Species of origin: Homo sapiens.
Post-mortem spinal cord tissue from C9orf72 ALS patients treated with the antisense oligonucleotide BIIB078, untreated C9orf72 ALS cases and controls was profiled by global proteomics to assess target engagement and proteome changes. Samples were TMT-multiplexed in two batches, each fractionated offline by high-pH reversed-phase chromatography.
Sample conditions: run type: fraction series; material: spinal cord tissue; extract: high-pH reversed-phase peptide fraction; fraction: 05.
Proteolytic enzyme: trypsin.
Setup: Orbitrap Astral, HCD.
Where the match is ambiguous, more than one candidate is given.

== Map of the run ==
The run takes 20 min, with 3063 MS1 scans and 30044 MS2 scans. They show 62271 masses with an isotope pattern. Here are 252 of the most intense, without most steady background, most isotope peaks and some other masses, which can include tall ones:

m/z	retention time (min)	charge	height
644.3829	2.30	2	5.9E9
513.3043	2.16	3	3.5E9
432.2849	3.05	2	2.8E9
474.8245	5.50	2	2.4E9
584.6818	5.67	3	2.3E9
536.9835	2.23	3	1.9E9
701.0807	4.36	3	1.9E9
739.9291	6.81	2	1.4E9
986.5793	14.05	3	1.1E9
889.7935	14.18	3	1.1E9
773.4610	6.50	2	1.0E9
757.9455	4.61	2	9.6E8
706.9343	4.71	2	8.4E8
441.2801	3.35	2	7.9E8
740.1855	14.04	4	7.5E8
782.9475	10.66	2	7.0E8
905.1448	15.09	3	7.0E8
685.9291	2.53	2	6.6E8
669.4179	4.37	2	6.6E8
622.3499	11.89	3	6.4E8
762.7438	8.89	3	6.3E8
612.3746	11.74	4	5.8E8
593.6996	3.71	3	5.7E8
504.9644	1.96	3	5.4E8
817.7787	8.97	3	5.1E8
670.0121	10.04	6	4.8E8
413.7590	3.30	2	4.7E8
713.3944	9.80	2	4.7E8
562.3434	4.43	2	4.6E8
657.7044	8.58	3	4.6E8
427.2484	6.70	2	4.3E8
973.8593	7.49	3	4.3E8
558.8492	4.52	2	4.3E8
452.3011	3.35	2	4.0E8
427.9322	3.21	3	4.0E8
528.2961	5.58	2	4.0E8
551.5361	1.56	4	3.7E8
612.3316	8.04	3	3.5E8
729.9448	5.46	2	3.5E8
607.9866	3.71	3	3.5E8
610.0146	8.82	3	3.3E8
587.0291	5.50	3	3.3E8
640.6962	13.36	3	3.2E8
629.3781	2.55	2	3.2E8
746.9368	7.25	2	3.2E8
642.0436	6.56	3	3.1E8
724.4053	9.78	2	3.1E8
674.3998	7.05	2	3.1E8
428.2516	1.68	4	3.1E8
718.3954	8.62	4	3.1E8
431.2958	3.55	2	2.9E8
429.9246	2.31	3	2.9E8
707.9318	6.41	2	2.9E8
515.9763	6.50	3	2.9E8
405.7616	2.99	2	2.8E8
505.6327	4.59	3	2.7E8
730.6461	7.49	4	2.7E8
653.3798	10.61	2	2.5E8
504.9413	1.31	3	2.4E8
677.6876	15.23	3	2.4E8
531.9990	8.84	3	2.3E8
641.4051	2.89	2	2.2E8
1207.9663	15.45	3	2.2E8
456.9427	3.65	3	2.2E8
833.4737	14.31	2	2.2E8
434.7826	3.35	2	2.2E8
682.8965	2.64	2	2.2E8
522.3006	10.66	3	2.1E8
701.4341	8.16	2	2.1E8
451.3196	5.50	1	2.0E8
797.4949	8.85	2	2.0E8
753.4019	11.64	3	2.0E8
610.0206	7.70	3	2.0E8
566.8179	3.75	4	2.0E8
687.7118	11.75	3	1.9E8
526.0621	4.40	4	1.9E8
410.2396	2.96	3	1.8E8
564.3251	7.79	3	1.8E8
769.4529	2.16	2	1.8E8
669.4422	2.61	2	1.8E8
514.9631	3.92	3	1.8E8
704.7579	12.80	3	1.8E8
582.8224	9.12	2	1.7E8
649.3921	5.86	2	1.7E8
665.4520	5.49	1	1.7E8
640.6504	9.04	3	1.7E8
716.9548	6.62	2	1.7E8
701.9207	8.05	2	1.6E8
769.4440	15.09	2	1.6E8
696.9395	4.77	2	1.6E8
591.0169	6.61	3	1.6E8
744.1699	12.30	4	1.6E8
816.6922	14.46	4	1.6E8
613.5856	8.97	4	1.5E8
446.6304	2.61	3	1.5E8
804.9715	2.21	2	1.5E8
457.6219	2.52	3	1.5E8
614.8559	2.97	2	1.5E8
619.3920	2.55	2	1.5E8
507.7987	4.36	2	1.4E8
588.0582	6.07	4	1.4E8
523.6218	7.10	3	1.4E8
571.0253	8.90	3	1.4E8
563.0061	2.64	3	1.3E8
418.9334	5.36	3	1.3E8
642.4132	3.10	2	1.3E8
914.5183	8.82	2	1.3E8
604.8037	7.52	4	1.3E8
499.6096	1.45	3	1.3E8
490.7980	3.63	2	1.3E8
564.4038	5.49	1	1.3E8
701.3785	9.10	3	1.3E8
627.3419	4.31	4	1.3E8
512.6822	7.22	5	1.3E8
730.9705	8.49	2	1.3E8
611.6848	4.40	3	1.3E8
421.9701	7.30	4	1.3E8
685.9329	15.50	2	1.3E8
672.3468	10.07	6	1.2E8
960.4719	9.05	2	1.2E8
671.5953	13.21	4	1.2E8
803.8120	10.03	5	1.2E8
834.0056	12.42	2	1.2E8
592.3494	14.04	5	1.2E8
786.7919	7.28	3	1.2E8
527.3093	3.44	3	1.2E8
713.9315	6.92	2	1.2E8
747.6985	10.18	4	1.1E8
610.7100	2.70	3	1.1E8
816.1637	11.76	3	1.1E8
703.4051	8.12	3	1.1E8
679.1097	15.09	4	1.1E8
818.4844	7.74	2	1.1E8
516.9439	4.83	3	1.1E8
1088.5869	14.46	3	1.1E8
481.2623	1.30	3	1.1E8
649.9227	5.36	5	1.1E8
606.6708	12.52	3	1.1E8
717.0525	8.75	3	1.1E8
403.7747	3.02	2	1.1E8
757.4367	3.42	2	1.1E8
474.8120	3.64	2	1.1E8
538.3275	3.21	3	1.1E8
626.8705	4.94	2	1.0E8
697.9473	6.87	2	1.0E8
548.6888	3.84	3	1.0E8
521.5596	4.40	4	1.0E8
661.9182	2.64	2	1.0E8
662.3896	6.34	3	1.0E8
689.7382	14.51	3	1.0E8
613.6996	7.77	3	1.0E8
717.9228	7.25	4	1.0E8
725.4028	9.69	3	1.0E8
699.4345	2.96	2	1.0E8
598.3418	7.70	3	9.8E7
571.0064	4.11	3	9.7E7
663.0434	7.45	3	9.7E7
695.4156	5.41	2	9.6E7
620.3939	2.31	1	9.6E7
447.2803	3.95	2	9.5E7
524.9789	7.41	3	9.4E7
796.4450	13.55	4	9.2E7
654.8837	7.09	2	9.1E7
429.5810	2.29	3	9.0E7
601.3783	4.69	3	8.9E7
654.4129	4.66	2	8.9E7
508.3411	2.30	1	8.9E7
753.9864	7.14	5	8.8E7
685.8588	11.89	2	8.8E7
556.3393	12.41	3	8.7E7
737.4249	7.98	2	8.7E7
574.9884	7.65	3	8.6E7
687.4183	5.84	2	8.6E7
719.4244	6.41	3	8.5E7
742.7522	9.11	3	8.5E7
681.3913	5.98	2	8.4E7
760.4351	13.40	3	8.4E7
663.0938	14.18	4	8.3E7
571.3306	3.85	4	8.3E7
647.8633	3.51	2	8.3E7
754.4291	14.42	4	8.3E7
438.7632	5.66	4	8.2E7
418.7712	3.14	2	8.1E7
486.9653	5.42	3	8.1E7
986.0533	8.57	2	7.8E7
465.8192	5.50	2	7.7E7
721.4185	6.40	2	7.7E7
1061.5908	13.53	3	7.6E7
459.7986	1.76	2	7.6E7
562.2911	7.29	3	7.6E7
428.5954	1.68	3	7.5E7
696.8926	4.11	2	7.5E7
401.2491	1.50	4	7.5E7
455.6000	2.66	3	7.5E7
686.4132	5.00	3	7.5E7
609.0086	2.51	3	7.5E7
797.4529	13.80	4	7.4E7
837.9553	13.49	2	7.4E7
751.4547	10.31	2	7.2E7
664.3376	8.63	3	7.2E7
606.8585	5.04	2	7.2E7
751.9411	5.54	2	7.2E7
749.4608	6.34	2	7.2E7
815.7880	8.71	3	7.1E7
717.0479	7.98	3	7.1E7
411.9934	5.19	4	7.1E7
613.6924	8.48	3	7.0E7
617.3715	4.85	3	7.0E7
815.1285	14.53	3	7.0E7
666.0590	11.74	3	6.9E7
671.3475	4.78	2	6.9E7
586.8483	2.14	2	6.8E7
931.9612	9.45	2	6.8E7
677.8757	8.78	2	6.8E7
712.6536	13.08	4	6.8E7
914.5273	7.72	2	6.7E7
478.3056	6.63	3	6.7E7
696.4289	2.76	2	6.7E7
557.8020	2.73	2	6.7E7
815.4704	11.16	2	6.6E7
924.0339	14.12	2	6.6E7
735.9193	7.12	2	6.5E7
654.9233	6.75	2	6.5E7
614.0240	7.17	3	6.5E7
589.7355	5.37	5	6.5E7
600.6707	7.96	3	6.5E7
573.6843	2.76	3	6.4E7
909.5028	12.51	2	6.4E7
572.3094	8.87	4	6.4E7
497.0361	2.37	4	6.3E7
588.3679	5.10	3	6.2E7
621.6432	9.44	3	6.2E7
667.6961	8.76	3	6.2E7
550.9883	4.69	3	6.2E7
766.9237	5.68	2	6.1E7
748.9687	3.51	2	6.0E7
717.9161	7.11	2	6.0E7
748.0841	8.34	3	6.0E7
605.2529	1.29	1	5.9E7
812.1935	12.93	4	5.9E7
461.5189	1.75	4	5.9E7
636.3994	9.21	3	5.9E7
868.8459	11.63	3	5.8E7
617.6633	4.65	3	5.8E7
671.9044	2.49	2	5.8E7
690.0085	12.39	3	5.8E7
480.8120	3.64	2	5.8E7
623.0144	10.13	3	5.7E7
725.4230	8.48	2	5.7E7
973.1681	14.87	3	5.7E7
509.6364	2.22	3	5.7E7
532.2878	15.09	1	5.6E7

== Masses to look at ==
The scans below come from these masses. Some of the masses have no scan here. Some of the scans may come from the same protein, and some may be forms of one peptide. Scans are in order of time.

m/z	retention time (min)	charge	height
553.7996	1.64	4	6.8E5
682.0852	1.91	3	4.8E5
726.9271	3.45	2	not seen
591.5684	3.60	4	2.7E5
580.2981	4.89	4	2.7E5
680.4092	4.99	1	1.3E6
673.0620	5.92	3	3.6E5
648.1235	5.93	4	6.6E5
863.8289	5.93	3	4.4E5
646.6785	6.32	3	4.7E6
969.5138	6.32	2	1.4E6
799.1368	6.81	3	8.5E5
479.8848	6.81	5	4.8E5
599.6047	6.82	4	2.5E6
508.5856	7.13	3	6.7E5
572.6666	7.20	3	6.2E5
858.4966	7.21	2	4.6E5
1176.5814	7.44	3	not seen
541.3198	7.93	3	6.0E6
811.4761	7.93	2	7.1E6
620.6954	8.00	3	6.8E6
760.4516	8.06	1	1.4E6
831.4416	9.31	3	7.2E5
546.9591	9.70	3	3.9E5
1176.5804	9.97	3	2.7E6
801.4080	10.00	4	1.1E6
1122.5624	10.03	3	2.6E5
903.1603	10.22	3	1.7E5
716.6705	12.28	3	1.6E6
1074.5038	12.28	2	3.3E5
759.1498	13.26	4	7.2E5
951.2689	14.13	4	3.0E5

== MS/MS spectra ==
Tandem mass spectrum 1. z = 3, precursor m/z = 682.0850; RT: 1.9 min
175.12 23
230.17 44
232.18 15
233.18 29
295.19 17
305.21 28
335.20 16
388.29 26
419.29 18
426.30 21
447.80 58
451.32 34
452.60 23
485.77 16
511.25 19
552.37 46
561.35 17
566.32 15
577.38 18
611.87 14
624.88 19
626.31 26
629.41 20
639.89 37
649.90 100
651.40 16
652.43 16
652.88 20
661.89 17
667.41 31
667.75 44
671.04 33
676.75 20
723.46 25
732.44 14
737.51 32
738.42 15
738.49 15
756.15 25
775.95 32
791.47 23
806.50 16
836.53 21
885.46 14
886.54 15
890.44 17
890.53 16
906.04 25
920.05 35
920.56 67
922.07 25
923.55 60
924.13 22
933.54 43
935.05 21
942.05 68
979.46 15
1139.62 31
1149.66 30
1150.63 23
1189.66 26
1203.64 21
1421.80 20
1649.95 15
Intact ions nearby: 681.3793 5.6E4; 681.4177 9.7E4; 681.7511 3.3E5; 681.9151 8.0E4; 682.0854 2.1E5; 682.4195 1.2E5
Annotated peaks: 305.21 [cleaved tag], 451.32 [y1], 611.87 [b5++], 737.51 [b1]
Candidates:
* (tmtpro)-K(tmtpro)EREAELGAK(tmtpro) isolated at M+1 [very weak]
Protein: Polyadenylate-binding protein 4 (PABPC4, Q13310), if the peptide is right

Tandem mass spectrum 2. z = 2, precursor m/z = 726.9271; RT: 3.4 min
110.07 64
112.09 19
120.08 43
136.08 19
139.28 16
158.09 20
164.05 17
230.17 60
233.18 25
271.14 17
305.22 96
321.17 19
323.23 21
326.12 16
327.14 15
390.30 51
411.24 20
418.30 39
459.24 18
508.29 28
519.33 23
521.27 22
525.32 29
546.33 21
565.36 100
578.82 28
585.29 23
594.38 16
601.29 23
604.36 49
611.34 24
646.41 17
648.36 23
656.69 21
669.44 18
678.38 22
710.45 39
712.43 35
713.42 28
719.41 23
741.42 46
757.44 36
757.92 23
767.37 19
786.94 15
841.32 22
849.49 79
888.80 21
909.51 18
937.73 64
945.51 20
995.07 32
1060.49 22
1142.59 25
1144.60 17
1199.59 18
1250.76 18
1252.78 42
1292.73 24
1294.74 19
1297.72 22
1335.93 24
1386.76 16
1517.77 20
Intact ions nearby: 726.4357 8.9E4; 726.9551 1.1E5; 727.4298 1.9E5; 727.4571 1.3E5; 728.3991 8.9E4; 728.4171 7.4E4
Annotated peaks: 110.07 [immonium H], 120.08 [immonium F], 305.22 [cleaved tag], 390.30 [a1], 565.36 [y3], 604.36 [b3], 712.43 [y4], 713.42 [a4], 741.42 [b4], 849.49 [y5], 945.51 [b6]
Candidates:
* (tmtpro)-LADHFGGK(tmtpro) [very strong]
Protein: Putative RNA-binding protein Luc7-like 1 (LUC7L, Q9NQ29) (or a close relative)

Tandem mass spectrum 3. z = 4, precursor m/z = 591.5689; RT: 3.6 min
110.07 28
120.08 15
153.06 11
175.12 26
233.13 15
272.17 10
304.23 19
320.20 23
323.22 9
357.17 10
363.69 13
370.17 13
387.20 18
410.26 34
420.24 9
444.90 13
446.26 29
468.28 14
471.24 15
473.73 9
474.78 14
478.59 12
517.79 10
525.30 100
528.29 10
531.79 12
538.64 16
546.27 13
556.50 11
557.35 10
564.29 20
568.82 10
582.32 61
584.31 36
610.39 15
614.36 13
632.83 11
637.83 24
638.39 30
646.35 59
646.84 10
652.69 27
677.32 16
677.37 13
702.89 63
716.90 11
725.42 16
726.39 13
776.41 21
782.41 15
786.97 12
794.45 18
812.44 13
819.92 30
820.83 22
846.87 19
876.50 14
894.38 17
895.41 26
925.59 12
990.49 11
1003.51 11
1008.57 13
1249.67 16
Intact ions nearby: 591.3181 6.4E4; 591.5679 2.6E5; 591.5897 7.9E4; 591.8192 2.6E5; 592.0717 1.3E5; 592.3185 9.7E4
Annotated peaks: 175.12 [y1], 370.17 [y3-NH3], 387.20 [y3], 410.26 [y4++], 468.28 [b1], 474.78 [y5++], 525.30 [b2], 582.32 [y7++], 610.39 [a3], 637.83 [y8-NH3++], 638.39 [b3], 646.35 [y8++], 702.89 [y9++], 725.42 [b4], 776.41 [y10++], 794.45 [b5-H2O], 812.44 [b5], 819.92 [y11++], 1008.57 [b7-CH4SO]
Candidates:
* (tmtpro)-YGISSM(ox)IQSQEK(tmtpro)PDR [very strong]
Protein: Aspartate--tRNA ligase, cytoplasmic (DARS1, P14868)

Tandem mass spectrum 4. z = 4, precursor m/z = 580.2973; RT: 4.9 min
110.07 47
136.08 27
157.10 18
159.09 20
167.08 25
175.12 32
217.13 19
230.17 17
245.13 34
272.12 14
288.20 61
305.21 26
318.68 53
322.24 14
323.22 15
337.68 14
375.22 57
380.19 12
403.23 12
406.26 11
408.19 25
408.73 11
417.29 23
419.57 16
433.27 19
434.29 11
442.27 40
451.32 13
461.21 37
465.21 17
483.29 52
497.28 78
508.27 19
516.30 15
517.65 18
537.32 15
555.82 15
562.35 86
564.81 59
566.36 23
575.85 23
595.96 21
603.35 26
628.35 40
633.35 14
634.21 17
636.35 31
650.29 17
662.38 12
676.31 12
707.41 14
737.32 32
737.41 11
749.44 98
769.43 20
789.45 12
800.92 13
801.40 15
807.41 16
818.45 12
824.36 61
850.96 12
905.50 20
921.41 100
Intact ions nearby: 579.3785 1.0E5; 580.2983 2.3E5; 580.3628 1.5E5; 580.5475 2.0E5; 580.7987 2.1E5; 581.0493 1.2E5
Annotated peaks: 110.07 [immonium H], 136.08 [immonium Y], 175.12 [y1], 217.13 [int(PF-CO)], 245.13 [int(PF)], 272.12 [int(PSS)], 288.20 [y2], 305.21 [cleaved tag], 318.68 [b3++], 375.22 [b4++], 403.23 [y3], 408.19 [int(PFY)], 442.27 [b1], 461.21 [y8++], 497.28 [b6++], 628.35 [b8++], 634.21 [int(PSSSC(cam)D)], 636.35 [b3], 650.29 [y5], 737.32 [y6], 749.44 [b4], 824.36 [y7], 921.41 [y8]
Candidates:
* (tmtpro)-HHGIPFYVAAPSSSC(cam)DLR [very strong]
Protein: Methylthioribose-1-phosphate isomerase (MRI1, Q9BV20)

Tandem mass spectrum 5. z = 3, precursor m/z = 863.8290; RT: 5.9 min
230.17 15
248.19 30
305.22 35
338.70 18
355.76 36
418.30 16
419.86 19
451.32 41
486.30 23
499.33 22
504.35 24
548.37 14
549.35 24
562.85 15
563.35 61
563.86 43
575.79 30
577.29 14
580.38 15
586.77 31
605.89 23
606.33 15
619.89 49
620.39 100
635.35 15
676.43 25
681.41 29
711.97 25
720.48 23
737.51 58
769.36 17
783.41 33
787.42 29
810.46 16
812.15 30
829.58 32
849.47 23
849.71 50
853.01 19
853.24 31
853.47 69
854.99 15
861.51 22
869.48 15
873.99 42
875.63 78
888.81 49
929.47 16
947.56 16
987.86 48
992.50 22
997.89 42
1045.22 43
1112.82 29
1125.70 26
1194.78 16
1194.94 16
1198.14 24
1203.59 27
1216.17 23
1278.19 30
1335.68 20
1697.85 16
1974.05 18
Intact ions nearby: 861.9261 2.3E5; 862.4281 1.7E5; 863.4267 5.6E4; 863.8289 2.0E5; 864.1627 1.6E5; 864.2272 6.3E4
Annotated peaks: 305.22 [cleaved tag], 451.32 [y1], 499.33 [b3++], 563.35 [b4++], 619.89 [b5++], 676.43 [b6++], 681.41 [y3], 737.51 [b1], 810.46 [y4], 1125.70 [b4]
Candidates:
* (tmtpro)-K(tmtpro)PYQLIAQDNETEK(tmtpro) [very strong]
Protein: Excitatory amino acid transporter 1 (SLC1A3, P43003)

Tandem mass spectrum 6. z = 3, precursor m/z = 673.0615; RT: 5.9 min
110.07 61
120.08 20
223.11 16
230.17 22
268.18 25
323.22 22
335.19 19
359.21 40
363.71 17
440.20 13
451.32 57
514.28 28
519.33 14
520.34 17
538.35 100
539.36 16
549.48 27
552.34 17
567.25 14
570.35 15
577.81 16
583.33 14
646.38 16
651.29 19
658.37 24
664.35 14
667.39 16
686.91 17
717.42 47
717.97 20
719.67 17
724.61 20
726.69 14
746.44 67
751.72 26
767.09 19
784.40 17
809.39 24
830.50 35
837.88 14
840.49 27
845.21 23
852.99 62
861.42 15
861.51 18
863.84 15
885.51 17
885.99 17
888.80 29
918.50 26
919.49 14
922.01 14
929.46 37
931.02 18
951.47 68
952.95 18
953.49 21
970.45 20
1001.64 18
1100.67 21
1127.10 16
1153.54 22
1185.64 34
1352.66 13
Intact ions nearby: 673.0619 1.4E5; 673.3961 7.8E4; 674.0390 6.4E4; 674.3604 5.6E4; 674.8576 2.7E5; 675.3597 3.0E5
Annotated peaks: 110.07 [immonium H], 451.32 [y1], 520.34 [y2-H2O], 538.35 [y2], 646.38 [b3], 667.39 [prec-NH3+++], 717.42 [b4], 746.44 [y4], 830.50 [b5], 918.50 [y6]
Candidates:
* (tmtpro)-NVQALVAVGDHASK(tmtpro) [very strong]
Protein: Aspartate--tRNA ligase, cytoplasmic (DARS1, P14868)

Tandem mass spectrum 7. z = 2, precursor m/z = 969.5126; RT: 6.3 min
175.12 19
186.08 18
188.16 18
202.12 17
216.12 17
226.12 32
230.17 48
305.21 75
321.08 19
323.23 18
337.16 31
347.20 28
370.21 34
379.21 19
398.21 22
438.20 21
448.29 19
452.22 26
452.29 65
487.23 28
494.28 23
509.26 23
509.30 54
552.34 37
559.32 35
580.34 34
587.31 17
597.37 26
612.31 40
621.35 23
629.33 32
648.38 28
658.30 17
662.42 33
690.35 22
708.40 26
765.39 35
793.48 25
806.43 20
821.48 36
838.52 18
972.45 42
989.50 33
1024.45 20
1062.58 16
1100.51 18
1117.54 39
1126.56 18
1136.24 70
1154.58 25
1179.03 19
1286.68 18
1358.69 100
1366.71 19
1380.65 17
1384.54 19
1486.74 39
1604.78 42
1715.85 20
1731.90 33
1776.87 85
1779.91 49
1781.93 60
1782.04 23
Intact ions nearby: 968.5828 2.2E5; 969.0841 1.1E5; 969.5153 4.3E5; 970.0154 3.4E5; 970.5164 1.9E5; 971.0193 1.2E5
Annotated peaks: 175.12 [y1], 305.21 [cleaved tag], 347.20 [y3], 370.21 [int(QLQ)], 452.29 [b1], 509.30 [b2], 552.34 [a3], 580.34 [b3], 612.31 [y6-NH3], 629.33 [y6], 708.40 [b4], 793.48 [a5], 821.48 [b5], 972.45 [y9-NH3], 989.50 [y9], 1100.51 [y10-NH3], 1117.54 [y10], 1358.69 [y12], 1366.71 [b10], 1486.74 [y14]
Candidates:
* (tmtpro)-FGAQLQC(cam)VTGPQATR [very strong]
Protein: Plexin-B2 (PLXNB2, O15031)

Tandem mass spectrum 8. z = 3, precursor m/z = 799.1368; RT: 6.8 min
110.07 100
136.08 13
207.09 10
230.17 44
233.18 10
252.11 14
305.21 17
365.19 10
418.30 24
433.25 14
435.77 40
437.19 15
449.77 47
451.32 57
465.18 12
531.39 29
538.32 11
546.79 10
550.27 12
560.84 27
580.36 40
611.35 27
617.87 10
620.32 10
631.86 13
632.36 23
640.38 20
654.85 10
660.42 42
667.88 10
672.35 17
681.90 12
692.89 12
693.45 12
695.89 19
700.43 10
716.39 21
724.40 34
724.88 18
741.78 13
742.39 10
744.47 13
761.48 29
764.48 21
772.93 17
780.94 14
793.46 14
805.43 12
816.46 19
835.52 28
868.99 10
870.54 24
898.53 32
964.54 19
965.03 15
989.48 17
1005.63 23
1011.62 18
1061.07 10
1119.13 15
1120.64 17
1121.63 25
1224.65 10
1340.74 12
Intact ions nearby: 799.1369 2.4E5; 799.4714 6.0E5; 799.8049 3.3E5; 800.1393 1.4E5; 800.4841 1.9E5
Annotated peaks: 110.07 [immonium H], 252.11 [int(HN)], 305.21 [cleaved tag], 365.19 [int(IHN)], 418.30 [b1], 437.19 [int(HNQG)], 449.77 [b5++], 451.32 [y1], 531.39 [b2], 580.36 [y2], 631.86 [b8++], 660.42 [b3], 692.89 [y10++], 693.45 [y3], 695.89 [b9++], 724.40 [b10++], 761.48 [b4], 764.48 [y4], 780.94 [b11++], 793.46 [prec-NH3+++], 816.46 [b12++], 835.52 [y5], 870.54 [a5], 898.53 [b5], 964.54 [b15-NH3++], 1005.63 [y7], 1011.62 [b6]
Candidates:
* (tmtpro)-LLETHIHNQGLAAIEK(tmtpro) [very strong]
Protein: Cullin-1 (CUL1, Q13616)

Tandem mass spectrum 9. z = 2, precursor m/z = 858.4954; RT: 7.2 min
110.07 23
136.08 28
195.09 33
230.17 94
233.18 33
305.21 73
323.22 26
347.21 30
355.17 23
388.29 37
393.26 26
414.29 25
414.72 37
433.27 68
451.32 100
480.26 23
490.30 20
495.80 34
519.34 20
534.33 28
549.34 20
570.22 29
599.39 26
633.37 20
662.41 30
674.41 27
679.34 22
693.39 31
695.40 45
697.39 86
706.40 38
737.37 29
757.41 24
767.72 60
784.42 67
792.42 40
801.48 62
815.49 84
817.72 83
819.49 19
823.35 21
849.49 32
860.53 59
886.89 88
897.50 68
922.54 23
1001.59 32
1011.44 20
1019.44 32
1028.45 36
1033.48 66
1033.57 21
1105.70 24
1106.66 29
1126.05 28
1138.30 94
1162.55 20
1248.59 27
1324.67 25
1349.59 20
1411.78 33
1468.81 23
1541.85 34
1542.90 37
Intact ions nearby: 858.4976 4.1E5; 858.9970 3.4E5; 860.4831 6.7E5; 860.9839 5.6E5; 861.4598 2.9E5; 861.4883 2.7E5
Annotated peaks: 305.21 [cleaved tag], 433.27 [b1], 451.32 [y1], 697.39 [y3], 706.40 [b4], 784.42 [y4], 801.48 [b5-H2O], 819.49 [b5], 849.49 [prec-H2O++], 897.50 [y5], 1001.59 [b7-H2O]
Candidates:
* (tmtpro)-QTATILSMDK(tmtpro) [very strong]
Protein: GTP-binding protein 1 (GTPBP1, O00178)

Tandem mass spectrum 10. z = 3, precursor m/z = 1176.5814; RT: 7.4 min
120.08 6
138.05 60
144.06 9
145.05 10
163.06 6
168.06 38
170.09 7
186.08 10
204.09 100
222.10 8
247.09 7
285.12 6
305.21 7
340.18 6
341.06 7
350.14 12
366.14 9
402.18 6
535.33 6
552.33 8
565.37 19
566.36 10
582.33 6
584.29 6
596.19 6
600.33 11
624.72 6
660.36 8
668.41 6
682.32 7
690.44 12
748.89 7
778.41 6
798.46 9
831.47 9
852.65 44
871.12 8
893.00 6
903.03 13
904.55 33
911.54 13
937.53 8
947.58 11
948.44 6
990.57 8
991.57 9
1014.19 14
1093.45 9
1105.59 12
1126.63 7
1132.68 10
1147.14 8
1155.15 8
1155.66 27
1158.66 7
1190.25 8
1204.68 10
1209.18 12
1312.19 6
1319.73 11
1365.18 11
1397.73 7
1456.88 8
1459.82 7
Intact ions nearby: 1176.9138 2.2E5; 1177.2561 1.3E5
Annotated peaks: -
Candidates: unidentified

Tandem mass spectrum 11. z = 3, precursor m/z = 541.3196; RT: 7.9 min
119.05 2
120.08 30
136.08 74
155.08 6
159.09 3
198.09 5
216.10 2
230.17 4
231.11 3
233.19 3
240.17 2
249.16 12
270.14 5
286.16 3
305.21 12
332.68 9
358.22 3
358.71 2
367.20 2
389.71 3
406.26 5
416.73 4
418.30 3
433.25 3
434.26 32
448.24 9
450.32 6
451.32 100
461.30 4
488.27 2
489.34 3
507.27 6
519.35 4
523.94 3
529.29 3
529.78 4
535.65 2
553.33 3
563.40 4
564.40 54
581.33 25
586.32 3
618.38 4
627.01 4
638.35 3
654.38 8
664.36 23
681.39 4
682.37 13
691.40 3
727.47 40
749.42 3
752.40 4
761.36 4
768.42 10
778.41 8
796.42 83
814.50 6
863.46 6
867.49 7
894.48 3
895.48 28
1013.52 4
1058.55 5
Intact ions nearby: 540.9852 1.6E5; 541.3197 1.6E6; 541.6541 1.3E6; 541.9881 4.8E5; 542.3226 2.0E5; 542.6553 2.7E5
Annotated peaks: 120.08 [immonium F], 136.08 [immonium Y], 198.09 [int(TN-H2O)], 216.10 [int(TN)], 305.21 [cleaved tag], 406.26 [a1], 434.26 [b1], 451.32 [y1], 553.33 [a2], 564.40 [y2], 581.33 [b2], 654.38 [a3], 664.36 [b3-H2O], 682.37 [b3], 727.47 [y3], 768.42 [a4], 778.41 [b4-H2O], 796.42 [b4], 867.49 [a5], 895.48 [b5], 1058.55 [b6]
Candidates:
* (tmtpro)-EFTNVYIK(tmtpro) [very strong]
Protein: Polyadenylate-binding protein 4 (PABPC4, Q13310) (or a close relative)

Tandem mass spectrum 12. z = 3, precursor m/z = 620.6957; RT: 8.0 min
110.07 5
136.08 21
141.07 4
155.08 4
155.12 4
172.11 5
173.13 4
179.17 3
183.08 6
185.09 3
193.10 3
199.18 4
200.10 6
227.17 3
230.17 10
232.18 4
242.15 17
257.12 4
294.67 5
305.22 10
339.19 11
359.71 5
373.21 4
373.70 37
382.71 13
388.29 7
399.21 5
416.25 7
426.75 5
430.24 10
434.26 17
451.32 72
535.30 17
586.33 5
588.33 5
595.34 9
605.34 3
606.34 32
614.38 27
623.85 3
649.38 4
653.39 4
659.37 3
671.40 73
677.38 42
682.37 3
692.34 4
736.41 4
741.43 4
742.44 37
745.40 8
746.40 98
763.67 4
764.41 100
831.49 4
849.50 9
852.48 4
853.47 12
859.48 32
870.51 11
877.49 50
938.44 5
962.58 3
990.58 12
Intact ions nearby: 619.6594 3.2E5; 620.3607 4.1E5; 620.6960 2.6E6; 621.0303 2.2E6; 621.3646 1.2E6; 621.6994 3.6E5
Annotated peaks: 136.08 [immonium Y], 172.11 [int(QA-CO)], 199.18 [int(LL-CO)], 200.10 [int(QA)], 227.17 [int(LL)], 242.15 [int(LQ)], 257.12 [int(QAG)], 305.22 [cleaved tag], 434.26 [b1], 451.32 [y1], 535.30 [b2], 588.33 [b3-H2O], 606.34 [b3], 614.38 [y2], 649.38 [a4], 653.39 [y3-H2O], 659.37 [b4-H2O], 671.40 [y3], 677.38 [b4], 736.41 [a5], 742.44 [y4], 746.40 [b5-H2O], 764.41 [b5], 849.50 [a6], 853.47 [y5-NH3], 859.48 [b6-H2O], 877.49 [b6], 962.58 [a7], 990.58 [b7]
Candidates:
* (tmtpro)-ETAASLLQAGYK(tmtpro) [very strong]
Protein: Prothrombin (F2, P00734)

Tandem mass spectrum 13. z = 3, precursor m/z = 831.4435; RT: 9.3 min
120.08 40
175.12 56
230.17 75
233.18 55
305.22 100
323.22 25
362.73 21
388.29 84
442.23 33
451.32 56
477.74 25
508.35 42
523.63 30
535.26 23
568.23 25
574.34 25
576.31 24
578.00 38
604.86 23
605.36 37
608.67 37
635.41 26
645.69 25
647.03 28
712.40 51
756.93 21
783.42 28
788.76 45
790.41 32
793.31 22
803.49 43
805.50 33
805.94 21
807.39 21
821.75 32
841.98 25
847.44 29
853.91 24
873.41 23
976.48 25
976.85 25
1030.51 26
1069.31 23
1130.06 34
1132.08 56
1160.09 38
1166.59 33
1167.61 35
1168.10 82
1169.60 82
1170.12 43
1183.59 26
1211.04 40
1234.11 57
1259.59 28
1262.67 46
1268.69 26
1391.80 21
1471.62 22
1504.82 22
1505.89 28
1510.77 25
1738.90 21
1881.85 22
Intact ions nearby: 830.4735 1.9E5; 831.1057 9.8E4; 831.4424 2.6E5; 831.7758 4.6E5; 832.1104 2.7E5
Annotated peaks: 120.08 [immonium F], 305.22 [cleaved tag], 451.32 [y1], 712.40 [y9++], 1738.90 [y12]
Candidates:
* (tmtpro)-TFGSGEADC(cam)GLRPLFEK(tmtpro) [weak]
Protein: Prothrombin (F2, P00734), if the peptide is right

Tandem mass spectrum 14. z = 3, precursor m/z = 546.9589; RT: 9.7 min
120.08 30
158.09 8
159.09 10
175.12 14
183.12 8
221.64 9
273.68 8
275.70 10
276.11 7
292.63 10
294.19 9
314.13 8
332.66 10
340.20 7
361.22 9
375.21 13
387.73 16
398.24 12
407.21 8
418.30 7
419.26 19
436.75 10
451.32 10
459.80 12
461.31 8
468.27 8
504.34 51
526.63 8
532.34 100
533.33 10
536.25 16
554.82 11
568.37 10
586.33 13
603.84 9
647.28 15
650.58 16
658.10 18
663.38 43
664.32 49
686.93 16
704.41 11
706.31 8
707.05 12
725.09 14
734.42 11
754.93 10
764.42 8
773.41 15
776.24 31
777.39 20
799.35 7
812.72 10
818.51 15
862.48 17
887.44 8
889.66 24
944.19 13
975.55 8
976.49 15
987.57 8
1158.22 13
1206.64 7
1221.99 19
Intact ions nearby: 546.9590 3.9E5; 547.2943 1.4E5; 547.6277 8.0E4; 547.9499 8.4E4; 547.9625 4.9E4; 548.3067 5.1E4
Annotated peaks: 158.09 [y1-NH3], 175.12 [y1], 332.66 [y5++], 407.21 [y3], 419.26 [b1], 504.34 [a2], 532.34 [b2], 536.25 [y4], 647.28 [y5-NH3], 663.38 [b3], 664.32 [y5], 734.42 [b4], 777.39 [y6], 862.48 [b5], 887.44 [y7-H2O], 975.55 [b6], 976.49 [y8]
Candidates:
* (tmtpro)-NLMAQLQETMR [very strong]
Protein: GTPase-activating protein and VPS9 domain-containing protein 1 (GAPVD1, Q14C86)

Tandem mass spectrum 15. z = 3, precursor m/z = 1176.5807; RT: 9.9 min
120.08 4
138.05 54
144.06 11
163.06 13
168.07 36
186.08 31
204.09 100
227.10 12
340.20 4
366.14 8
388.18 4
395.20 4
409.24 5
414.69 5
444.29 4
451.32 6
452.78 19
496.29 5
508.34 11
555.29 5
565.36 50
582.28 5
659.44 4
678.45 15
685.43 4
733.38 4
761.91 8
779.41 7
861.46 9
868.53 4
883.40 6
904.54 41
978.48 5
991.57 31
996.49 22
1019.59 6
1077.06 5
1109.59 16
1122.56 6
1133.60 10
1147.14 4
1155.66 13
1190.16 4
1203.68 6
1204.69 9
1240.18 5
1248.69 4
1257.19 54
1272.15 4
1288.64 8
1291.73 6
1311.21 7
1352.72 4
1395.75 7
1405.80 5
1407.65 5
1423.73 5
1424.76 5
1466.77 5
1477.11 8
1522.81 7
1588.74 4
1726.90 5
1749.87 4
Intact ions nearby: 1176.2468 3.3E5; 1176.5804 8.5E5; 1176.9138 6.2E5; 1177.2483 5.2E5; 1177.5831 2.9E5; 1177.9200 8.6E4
Annotated peaks: -
Candidates: no confident match

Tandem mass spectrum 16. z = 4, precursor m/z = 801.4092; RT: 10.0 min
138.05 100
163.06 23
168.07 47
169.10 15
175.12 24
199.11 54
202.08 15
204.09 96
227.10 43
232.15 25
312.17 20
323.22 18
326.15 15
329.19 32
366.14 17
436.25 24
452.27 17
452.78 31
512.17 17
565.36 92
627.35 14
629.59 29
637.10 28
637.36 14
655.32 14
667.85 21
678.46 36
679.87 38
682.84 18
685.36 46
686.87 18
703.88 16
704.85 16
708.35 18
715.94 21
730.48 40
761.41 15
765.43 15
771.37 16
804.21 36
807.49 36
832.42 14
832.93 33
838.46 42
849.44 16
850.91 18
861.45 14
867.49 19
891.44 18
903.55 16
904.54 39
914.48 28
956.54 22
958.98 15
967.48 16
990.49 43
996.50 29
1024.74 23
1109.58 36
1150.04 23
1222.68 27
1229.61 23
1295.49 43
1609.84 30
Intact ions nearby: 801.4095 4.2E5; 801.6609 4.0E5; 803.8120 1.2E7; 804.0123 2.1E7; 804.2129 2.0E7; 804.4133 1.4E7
Annotated peaks: 138.05 [oxonium HexNAc fragment], 168.07 [oxonium HexNAc-2H2O], 204.09 [oxonium HexNAc], 366.14 [oxonium HexHexNAc], 452.78 [y6++], 565.36 [y3], 637.36 [y10-H2O++], 678.46 [y4], 679.87 [Y2++++], 807.49 [y5], 838.46 [Y1+++], 904.54 [y6]
Candidates:
* (tmtpro)-NC(cam)TLLLSNVSPELGGK(tmtpro) with an N-glycan of composition HexNAc2Hex3 (+892.317 Da); the site is not settled [strong]
Protein: Myelin-associated glycoprotein (MAG, P20916)

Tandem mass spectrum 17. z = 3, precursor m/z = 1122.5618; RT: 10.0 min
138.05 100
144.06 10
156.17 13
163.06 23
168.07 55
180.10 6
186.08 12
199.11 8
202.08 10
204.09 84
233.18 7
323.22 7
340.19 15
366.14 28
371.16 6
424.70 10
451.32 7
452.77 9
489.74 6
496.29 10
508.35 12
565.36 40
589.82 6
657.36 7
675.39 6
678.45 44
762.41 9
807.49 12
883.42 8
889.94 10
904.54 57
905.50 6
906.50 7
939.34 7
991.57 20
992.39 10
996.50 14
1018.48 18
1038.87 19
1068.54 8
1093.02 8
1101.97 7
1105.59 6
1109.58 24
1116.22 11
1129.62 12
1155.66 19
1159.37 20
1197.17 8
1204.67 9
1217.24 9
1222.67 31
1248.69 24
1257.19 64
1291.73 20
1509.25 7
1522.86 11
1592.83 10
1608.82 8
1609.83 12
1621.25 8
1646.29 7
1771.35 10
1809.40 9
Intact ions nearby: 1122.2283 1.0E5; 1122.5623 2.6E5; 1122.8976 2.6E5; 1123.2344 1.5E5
Annotated peaks: -
Candidates: no confident match

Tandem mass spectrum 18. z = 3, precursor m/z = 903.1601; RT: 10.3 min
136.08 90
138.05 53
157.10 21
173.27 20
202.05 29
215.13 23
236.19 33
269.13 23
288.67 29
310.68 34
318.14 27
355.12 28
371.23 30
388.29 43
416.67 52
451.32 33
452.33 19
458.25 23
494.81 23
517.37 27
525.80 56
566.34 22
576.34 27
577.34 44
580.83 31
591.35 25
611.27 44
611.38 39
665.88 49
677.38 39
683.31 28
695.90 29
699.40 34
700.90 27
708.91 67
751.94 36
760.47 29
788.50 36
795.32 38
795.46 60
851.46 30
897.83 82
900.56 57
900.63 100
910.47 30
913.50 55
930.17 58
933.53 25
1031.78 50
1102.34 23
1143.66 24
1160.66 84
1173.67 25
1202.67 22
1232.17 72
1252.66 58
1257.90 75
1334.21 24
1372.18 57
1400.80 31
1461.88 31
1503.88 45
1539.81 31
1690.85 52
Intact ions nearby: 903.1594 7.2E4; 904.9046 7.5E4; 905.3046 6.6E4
Annotated peaks: 136.08 [immonium Y], 288.67 [b2++], 371.23 [int(LGSL)], 451.32 [y1], 494.81 [b6++], 566.34 [y2], 576.34 [b2], 577.34 [b2 M+1], 580.83 [b8++], 665.88 [b10++], 677.38 [y3-NH3], 700.90 [b11-NH3++], 788.50 [b4], 795.46 [y4], 1160.66 [b8]
Candidates:
* (tmtpro)-RDLVLSGDLGSLYAM(ox)TQDK(tmtpro) isolated at M+1 [strong]
Protein: Plexin-B2 (PLXNB2, O15031)

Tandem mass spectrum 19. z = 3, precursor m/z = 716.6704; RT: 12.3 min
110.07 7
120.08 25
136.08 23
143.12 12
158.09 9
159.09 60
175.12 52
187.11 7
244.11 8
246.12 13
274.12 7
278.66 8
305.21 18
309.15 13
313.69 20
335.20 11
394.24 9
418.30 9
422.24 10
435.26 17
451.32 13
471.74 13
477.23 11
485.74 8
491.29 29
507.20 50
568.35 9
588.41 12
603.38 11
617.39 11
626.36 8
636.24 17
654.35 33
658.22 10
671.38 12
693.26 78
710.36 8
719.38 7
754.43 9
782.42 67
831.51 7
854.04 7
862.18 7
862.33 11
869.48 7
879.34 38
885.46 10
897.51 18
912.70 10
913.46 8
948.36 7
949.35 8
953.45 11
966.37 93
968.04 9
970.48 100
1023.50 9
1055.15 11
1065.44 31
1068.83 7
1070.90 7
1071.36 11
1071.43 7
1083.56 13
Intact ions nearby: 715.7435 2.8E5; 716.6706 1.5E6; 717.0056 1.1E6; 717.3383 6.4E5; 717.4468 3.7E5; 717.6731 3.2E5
Annotated peaks: 136.08 [immonium Y], 158.09 [y1-NH3], 159.09 [immonium W], 175.12 [y1], 187.11 [int(VS)], 244.11 [int(WG)], 246.12 [int(SW-CO)], 274.12 [int(SW)], 305.21 [cleaved tag], 491.29 [b1], 507.20 [y4], 626.36 [a2], 636.24 [y5], 654.35 [b2], 693.26 [y6], 754.43 [a3], 782.42 [b3], 879.34 [y7], 885.46 [a4], 913.46 [b4], 948.36 [y8-H2O], 949.35 [y8-NH3], 953.45 [b5-NH3], 966.37 [y8], 970.48 [b5], 1065.44 [y9], 1083.56 [b6]
Candidates:
* (tmtpro)-WYQMGIVSWGEGC(cam)DR [very strong]
Protein: Prothrombin (F2, P00734)

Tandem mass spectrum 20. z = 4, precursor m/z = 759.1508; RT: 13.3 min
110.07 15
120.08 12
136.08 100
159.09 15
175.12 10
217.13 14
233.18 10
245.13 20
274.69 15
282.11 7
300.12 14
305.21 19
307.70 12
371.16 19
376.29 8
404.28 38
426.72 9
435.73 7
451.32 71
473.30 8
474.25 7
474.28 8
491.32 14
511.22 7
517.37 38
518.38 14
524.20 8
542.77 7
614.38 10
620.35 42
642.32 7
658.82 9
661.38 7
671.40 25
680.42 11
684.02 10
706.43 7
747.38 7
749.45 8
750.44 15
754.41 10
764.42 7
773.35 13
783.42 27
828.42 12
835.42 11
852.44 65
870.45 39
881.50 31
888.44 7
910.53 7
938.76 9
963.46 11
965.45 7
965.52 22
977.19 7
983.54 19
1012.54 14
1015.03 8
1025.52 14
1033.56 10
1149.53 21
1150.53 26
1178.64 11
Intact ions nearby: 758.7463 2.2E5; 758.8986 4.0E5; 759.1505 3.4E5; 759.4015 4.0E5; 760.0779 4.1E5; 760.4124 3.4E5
Annotated peaks: 120.08 [immonium F], 136.08 [immonium Y], 217.13 [int(PF-CO)], 245.13 [int(PF)], 282.11 [int(PSD-H2O)], 300.12 [int(PSD)], 305.21 [cleaved tag], 307.70 [y2++], 371.16 [int(PSDA)], 376.29 [a1], 404.28 [b1], 451.32 [y1], 473.30 [b2-H2O], 491.32 [b2], 614.38 [y2], 620.35 [b3], 671.40 [y3], 754.41 [prec-H2O++++], 783.42 [b4], 852.44 [b5-H2O], 870.45 [b5], 965.52 [b6-H2O], 983.54 [b6], 1025.52 [y17++], 1178.64 [y8]
Candidates:
* (tmtpro)-VSEYSLPSDATGPFVLSGYSGYK(tmtpro) isolated at M+1 [strong]
Protein: WD repeat-containing protein 91 (WDR91, A4D1P6)

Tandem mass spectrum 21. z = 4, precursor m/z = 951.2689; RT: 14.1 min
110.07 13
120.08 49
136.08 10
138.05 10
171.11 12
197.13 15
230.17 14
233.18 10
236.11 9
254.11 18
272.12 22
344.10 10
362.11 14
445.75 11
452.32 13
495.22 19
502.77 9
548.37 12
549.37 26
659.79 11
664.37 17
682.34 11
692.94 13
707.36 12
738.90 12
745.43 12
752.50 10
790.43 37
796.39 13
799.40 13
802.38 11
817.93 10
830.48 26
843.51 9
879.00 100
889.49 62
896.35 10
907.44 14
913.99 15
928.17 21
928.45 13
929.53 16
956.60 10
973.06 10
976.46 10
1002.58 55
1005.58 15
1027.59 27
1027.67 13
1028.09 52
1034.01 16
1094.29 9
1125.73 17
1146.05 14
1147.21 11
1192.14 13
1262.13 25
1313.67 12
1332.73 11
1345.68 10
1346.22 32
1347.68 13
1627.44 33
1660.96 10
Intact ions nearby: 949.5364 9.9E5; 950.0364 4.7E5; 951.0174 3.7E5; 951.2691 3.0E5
Annotated peaks: 110.07 [immonium H], 254.11 [int(SPS-H2O)], 272.12 [int(SPS)], 344.10 [int(C(cam)NS-H2O)], 362.11 [int(C(cam)NS)], 495.22 [int(PPGQD)], 790.43 [b5], 830.48 [y15++], 879.00 [y16++], 889.49 [b6], 929.53 [y17++], 1002.58 [b7], 1027.59 [y19++], 1028.09 [y19++ M+1], 1125.73 [y10], 1345.68 [b10-H2O]
Candidates:
* (tmtpro)-VEGEAVIC(cam)NSPSSIPVTPPGQDHVAVTIQLLLR isolated at M+1 [strong]
Protein: Plexin-B2 (PLXNB2, O15031)

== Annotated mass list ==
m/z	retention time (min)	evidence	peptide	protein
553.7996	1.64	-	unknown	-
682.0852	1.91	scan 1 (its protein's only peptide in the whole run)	(tmtpro)-K(tmtpro)EREAELGAK(tmtpro) isolated at M+1 (only a guess)	PABPC4, if the peptide is right (rests on one peptide)
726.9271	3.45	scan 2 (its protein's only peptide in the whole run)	(tmtpro)-LADHFGGK(tmtpro)	LUC7L (or a close relative) (rests on one peptide)
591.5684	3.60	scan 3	(tmtpro)-YGISSM(ox)IQSQEK(tmtpro)PDR	DARS1
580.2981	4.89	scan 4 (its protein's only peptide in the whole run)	(tmtpro)-HHGIPFYVAAPSSSC(cam)DLR	MRI1 (rests on one peptide)
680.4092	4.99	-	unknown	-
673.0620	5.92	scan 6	(tmtpro)-NVQALVAVGDHASK(tmtpro)	DARS1
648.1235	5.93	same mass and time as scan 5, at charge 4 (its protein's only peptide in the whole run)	(tmtpro)-K(tmtpro)PYQLIAQDNETEK(tmtpro)	SLC1A3 (rests on one peptide)
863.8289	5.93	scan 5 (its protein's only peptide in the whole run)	(tmtpro)-K(tmtpro)PYQLIAQDNETEK(tmtpro)	SLC1A3 (rests on one peptide)
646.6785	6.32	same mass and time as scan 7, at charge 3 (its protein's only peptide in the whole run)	(tmtpro)-FGAQLQC(cam)VTGPQATR	PLXNB2 (rests on one peptide)
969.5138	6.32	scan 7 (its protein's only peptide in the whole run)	(tmtpro)-FGAQLQC(cam)VTGPQATR	PLXNB2 (rests on one peptide)
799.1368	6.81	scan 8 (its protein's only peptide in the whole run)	(tmtpro)-LLETHIHNQGLAAIEK(tmtpro)	CUL1 (rests on one peptide)
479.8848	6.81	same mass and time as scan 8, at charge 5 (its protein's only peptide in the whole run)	(tmtpro)-LLETHIHNQGLAAIEK(tmtpro)	CUL1 (rests on one peptide)
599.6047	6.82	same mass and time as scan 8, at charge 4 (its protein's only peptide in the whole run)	(tmtpro)-LLETHIHNQGLAAIEK(tmtpro)	CUL1 (rests on one peptide)
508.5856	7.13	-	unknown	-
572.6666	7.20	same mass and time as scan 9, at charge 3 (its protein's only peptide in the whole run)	(tmtpro)-QTATILSMDK(tmtpro)	GTPBP1 (rests on one peptide)
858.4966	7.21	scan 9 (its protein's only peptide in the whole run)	(tmtpro)-QTATILSMDK(tmtpro)	GTPBP1 (rests on one peptide)
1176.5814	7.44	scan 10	unknown	-
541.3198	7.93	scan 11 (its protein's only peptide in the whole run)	(tmtpro)-EFTNVYIK(tmtpro)	PABPC4 (or a close relative) (rests on one peptide)
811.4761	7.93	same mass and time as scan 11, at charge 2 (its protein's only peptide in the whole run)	(tmtpro)-EFTNVYIK(tmtpro)	PABPC4 (or a close relative) (rests on one peptide)
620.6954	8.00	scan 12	(tmtpro)-ETAASLLQAGYK(tmtpro)	F2
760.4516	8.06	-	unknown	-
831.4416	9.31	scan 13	(tmtpro)-TFGSGEADC(cam)GLRPLFEK(tmtpro) (uncertain)	F2, if the peptide is right
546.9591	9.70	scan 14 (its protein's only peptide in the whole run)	(tmtpro)-NLMAQLQETMR	GAPVD1 (rests on one peptide)
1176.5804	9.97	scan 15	unknown	-
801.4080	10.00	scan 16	(tmtpro)-NC(cam)TLLLSNVSPELGGK(tmtpro) with an N-glycan of composition HexNAc2Hex3 (+892.317 Da); the site is not settled	MAG
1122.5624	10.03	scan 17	unknown	-
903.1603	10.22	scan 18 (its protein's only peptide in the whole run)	(tmtpro)-RDLVLSGDLGSLYAM(ox)TQDK(tmtpro) isolated at M+1	PLXNB2 (rests on one peptide)
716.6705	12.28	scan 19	(tmtpro)-WYQMGIVSWGEGC(cam)DR	F2
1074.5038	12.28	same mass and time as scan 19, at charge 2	(tmtpro)-WYQMGIVSWGEGC(cam)DR	F2
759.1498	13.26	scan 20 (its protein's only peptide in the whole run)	(tmtpro)-VSEYSLPSDATGPFVLSGYSGYK(tmtpro) isolated at M+1	WDR91 (rests on one peptide)
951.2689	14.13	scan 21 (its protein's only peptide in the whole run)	(tmtpro)-VEGEAVIC(cam)NSPSSIPVTPPGQDHVAVTIQLLLR isolated at M+1	PLXNB2 (rests on one peptide)

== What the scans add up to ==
- Scans 3 and 6: 2 peptides of Aspartate--tRNA ligase, cytoplasmic (DARS1, P14868). These scans cover residues 29-43 and 86-99 of its 501 residues.
- Scans 7, 18 and 21: 3 peptides of Plexin-B2 (PLXNB2, O15031). These scans cover residues 442-460, 567-599 and 942-956 of its 1838 residues.
- Scans 12 and 19: 2 peptides of Prothrombin (F2, P00734). These scans cover residues 487-498 and 582-596 of its 622 residues. Scan 13 may belong here too.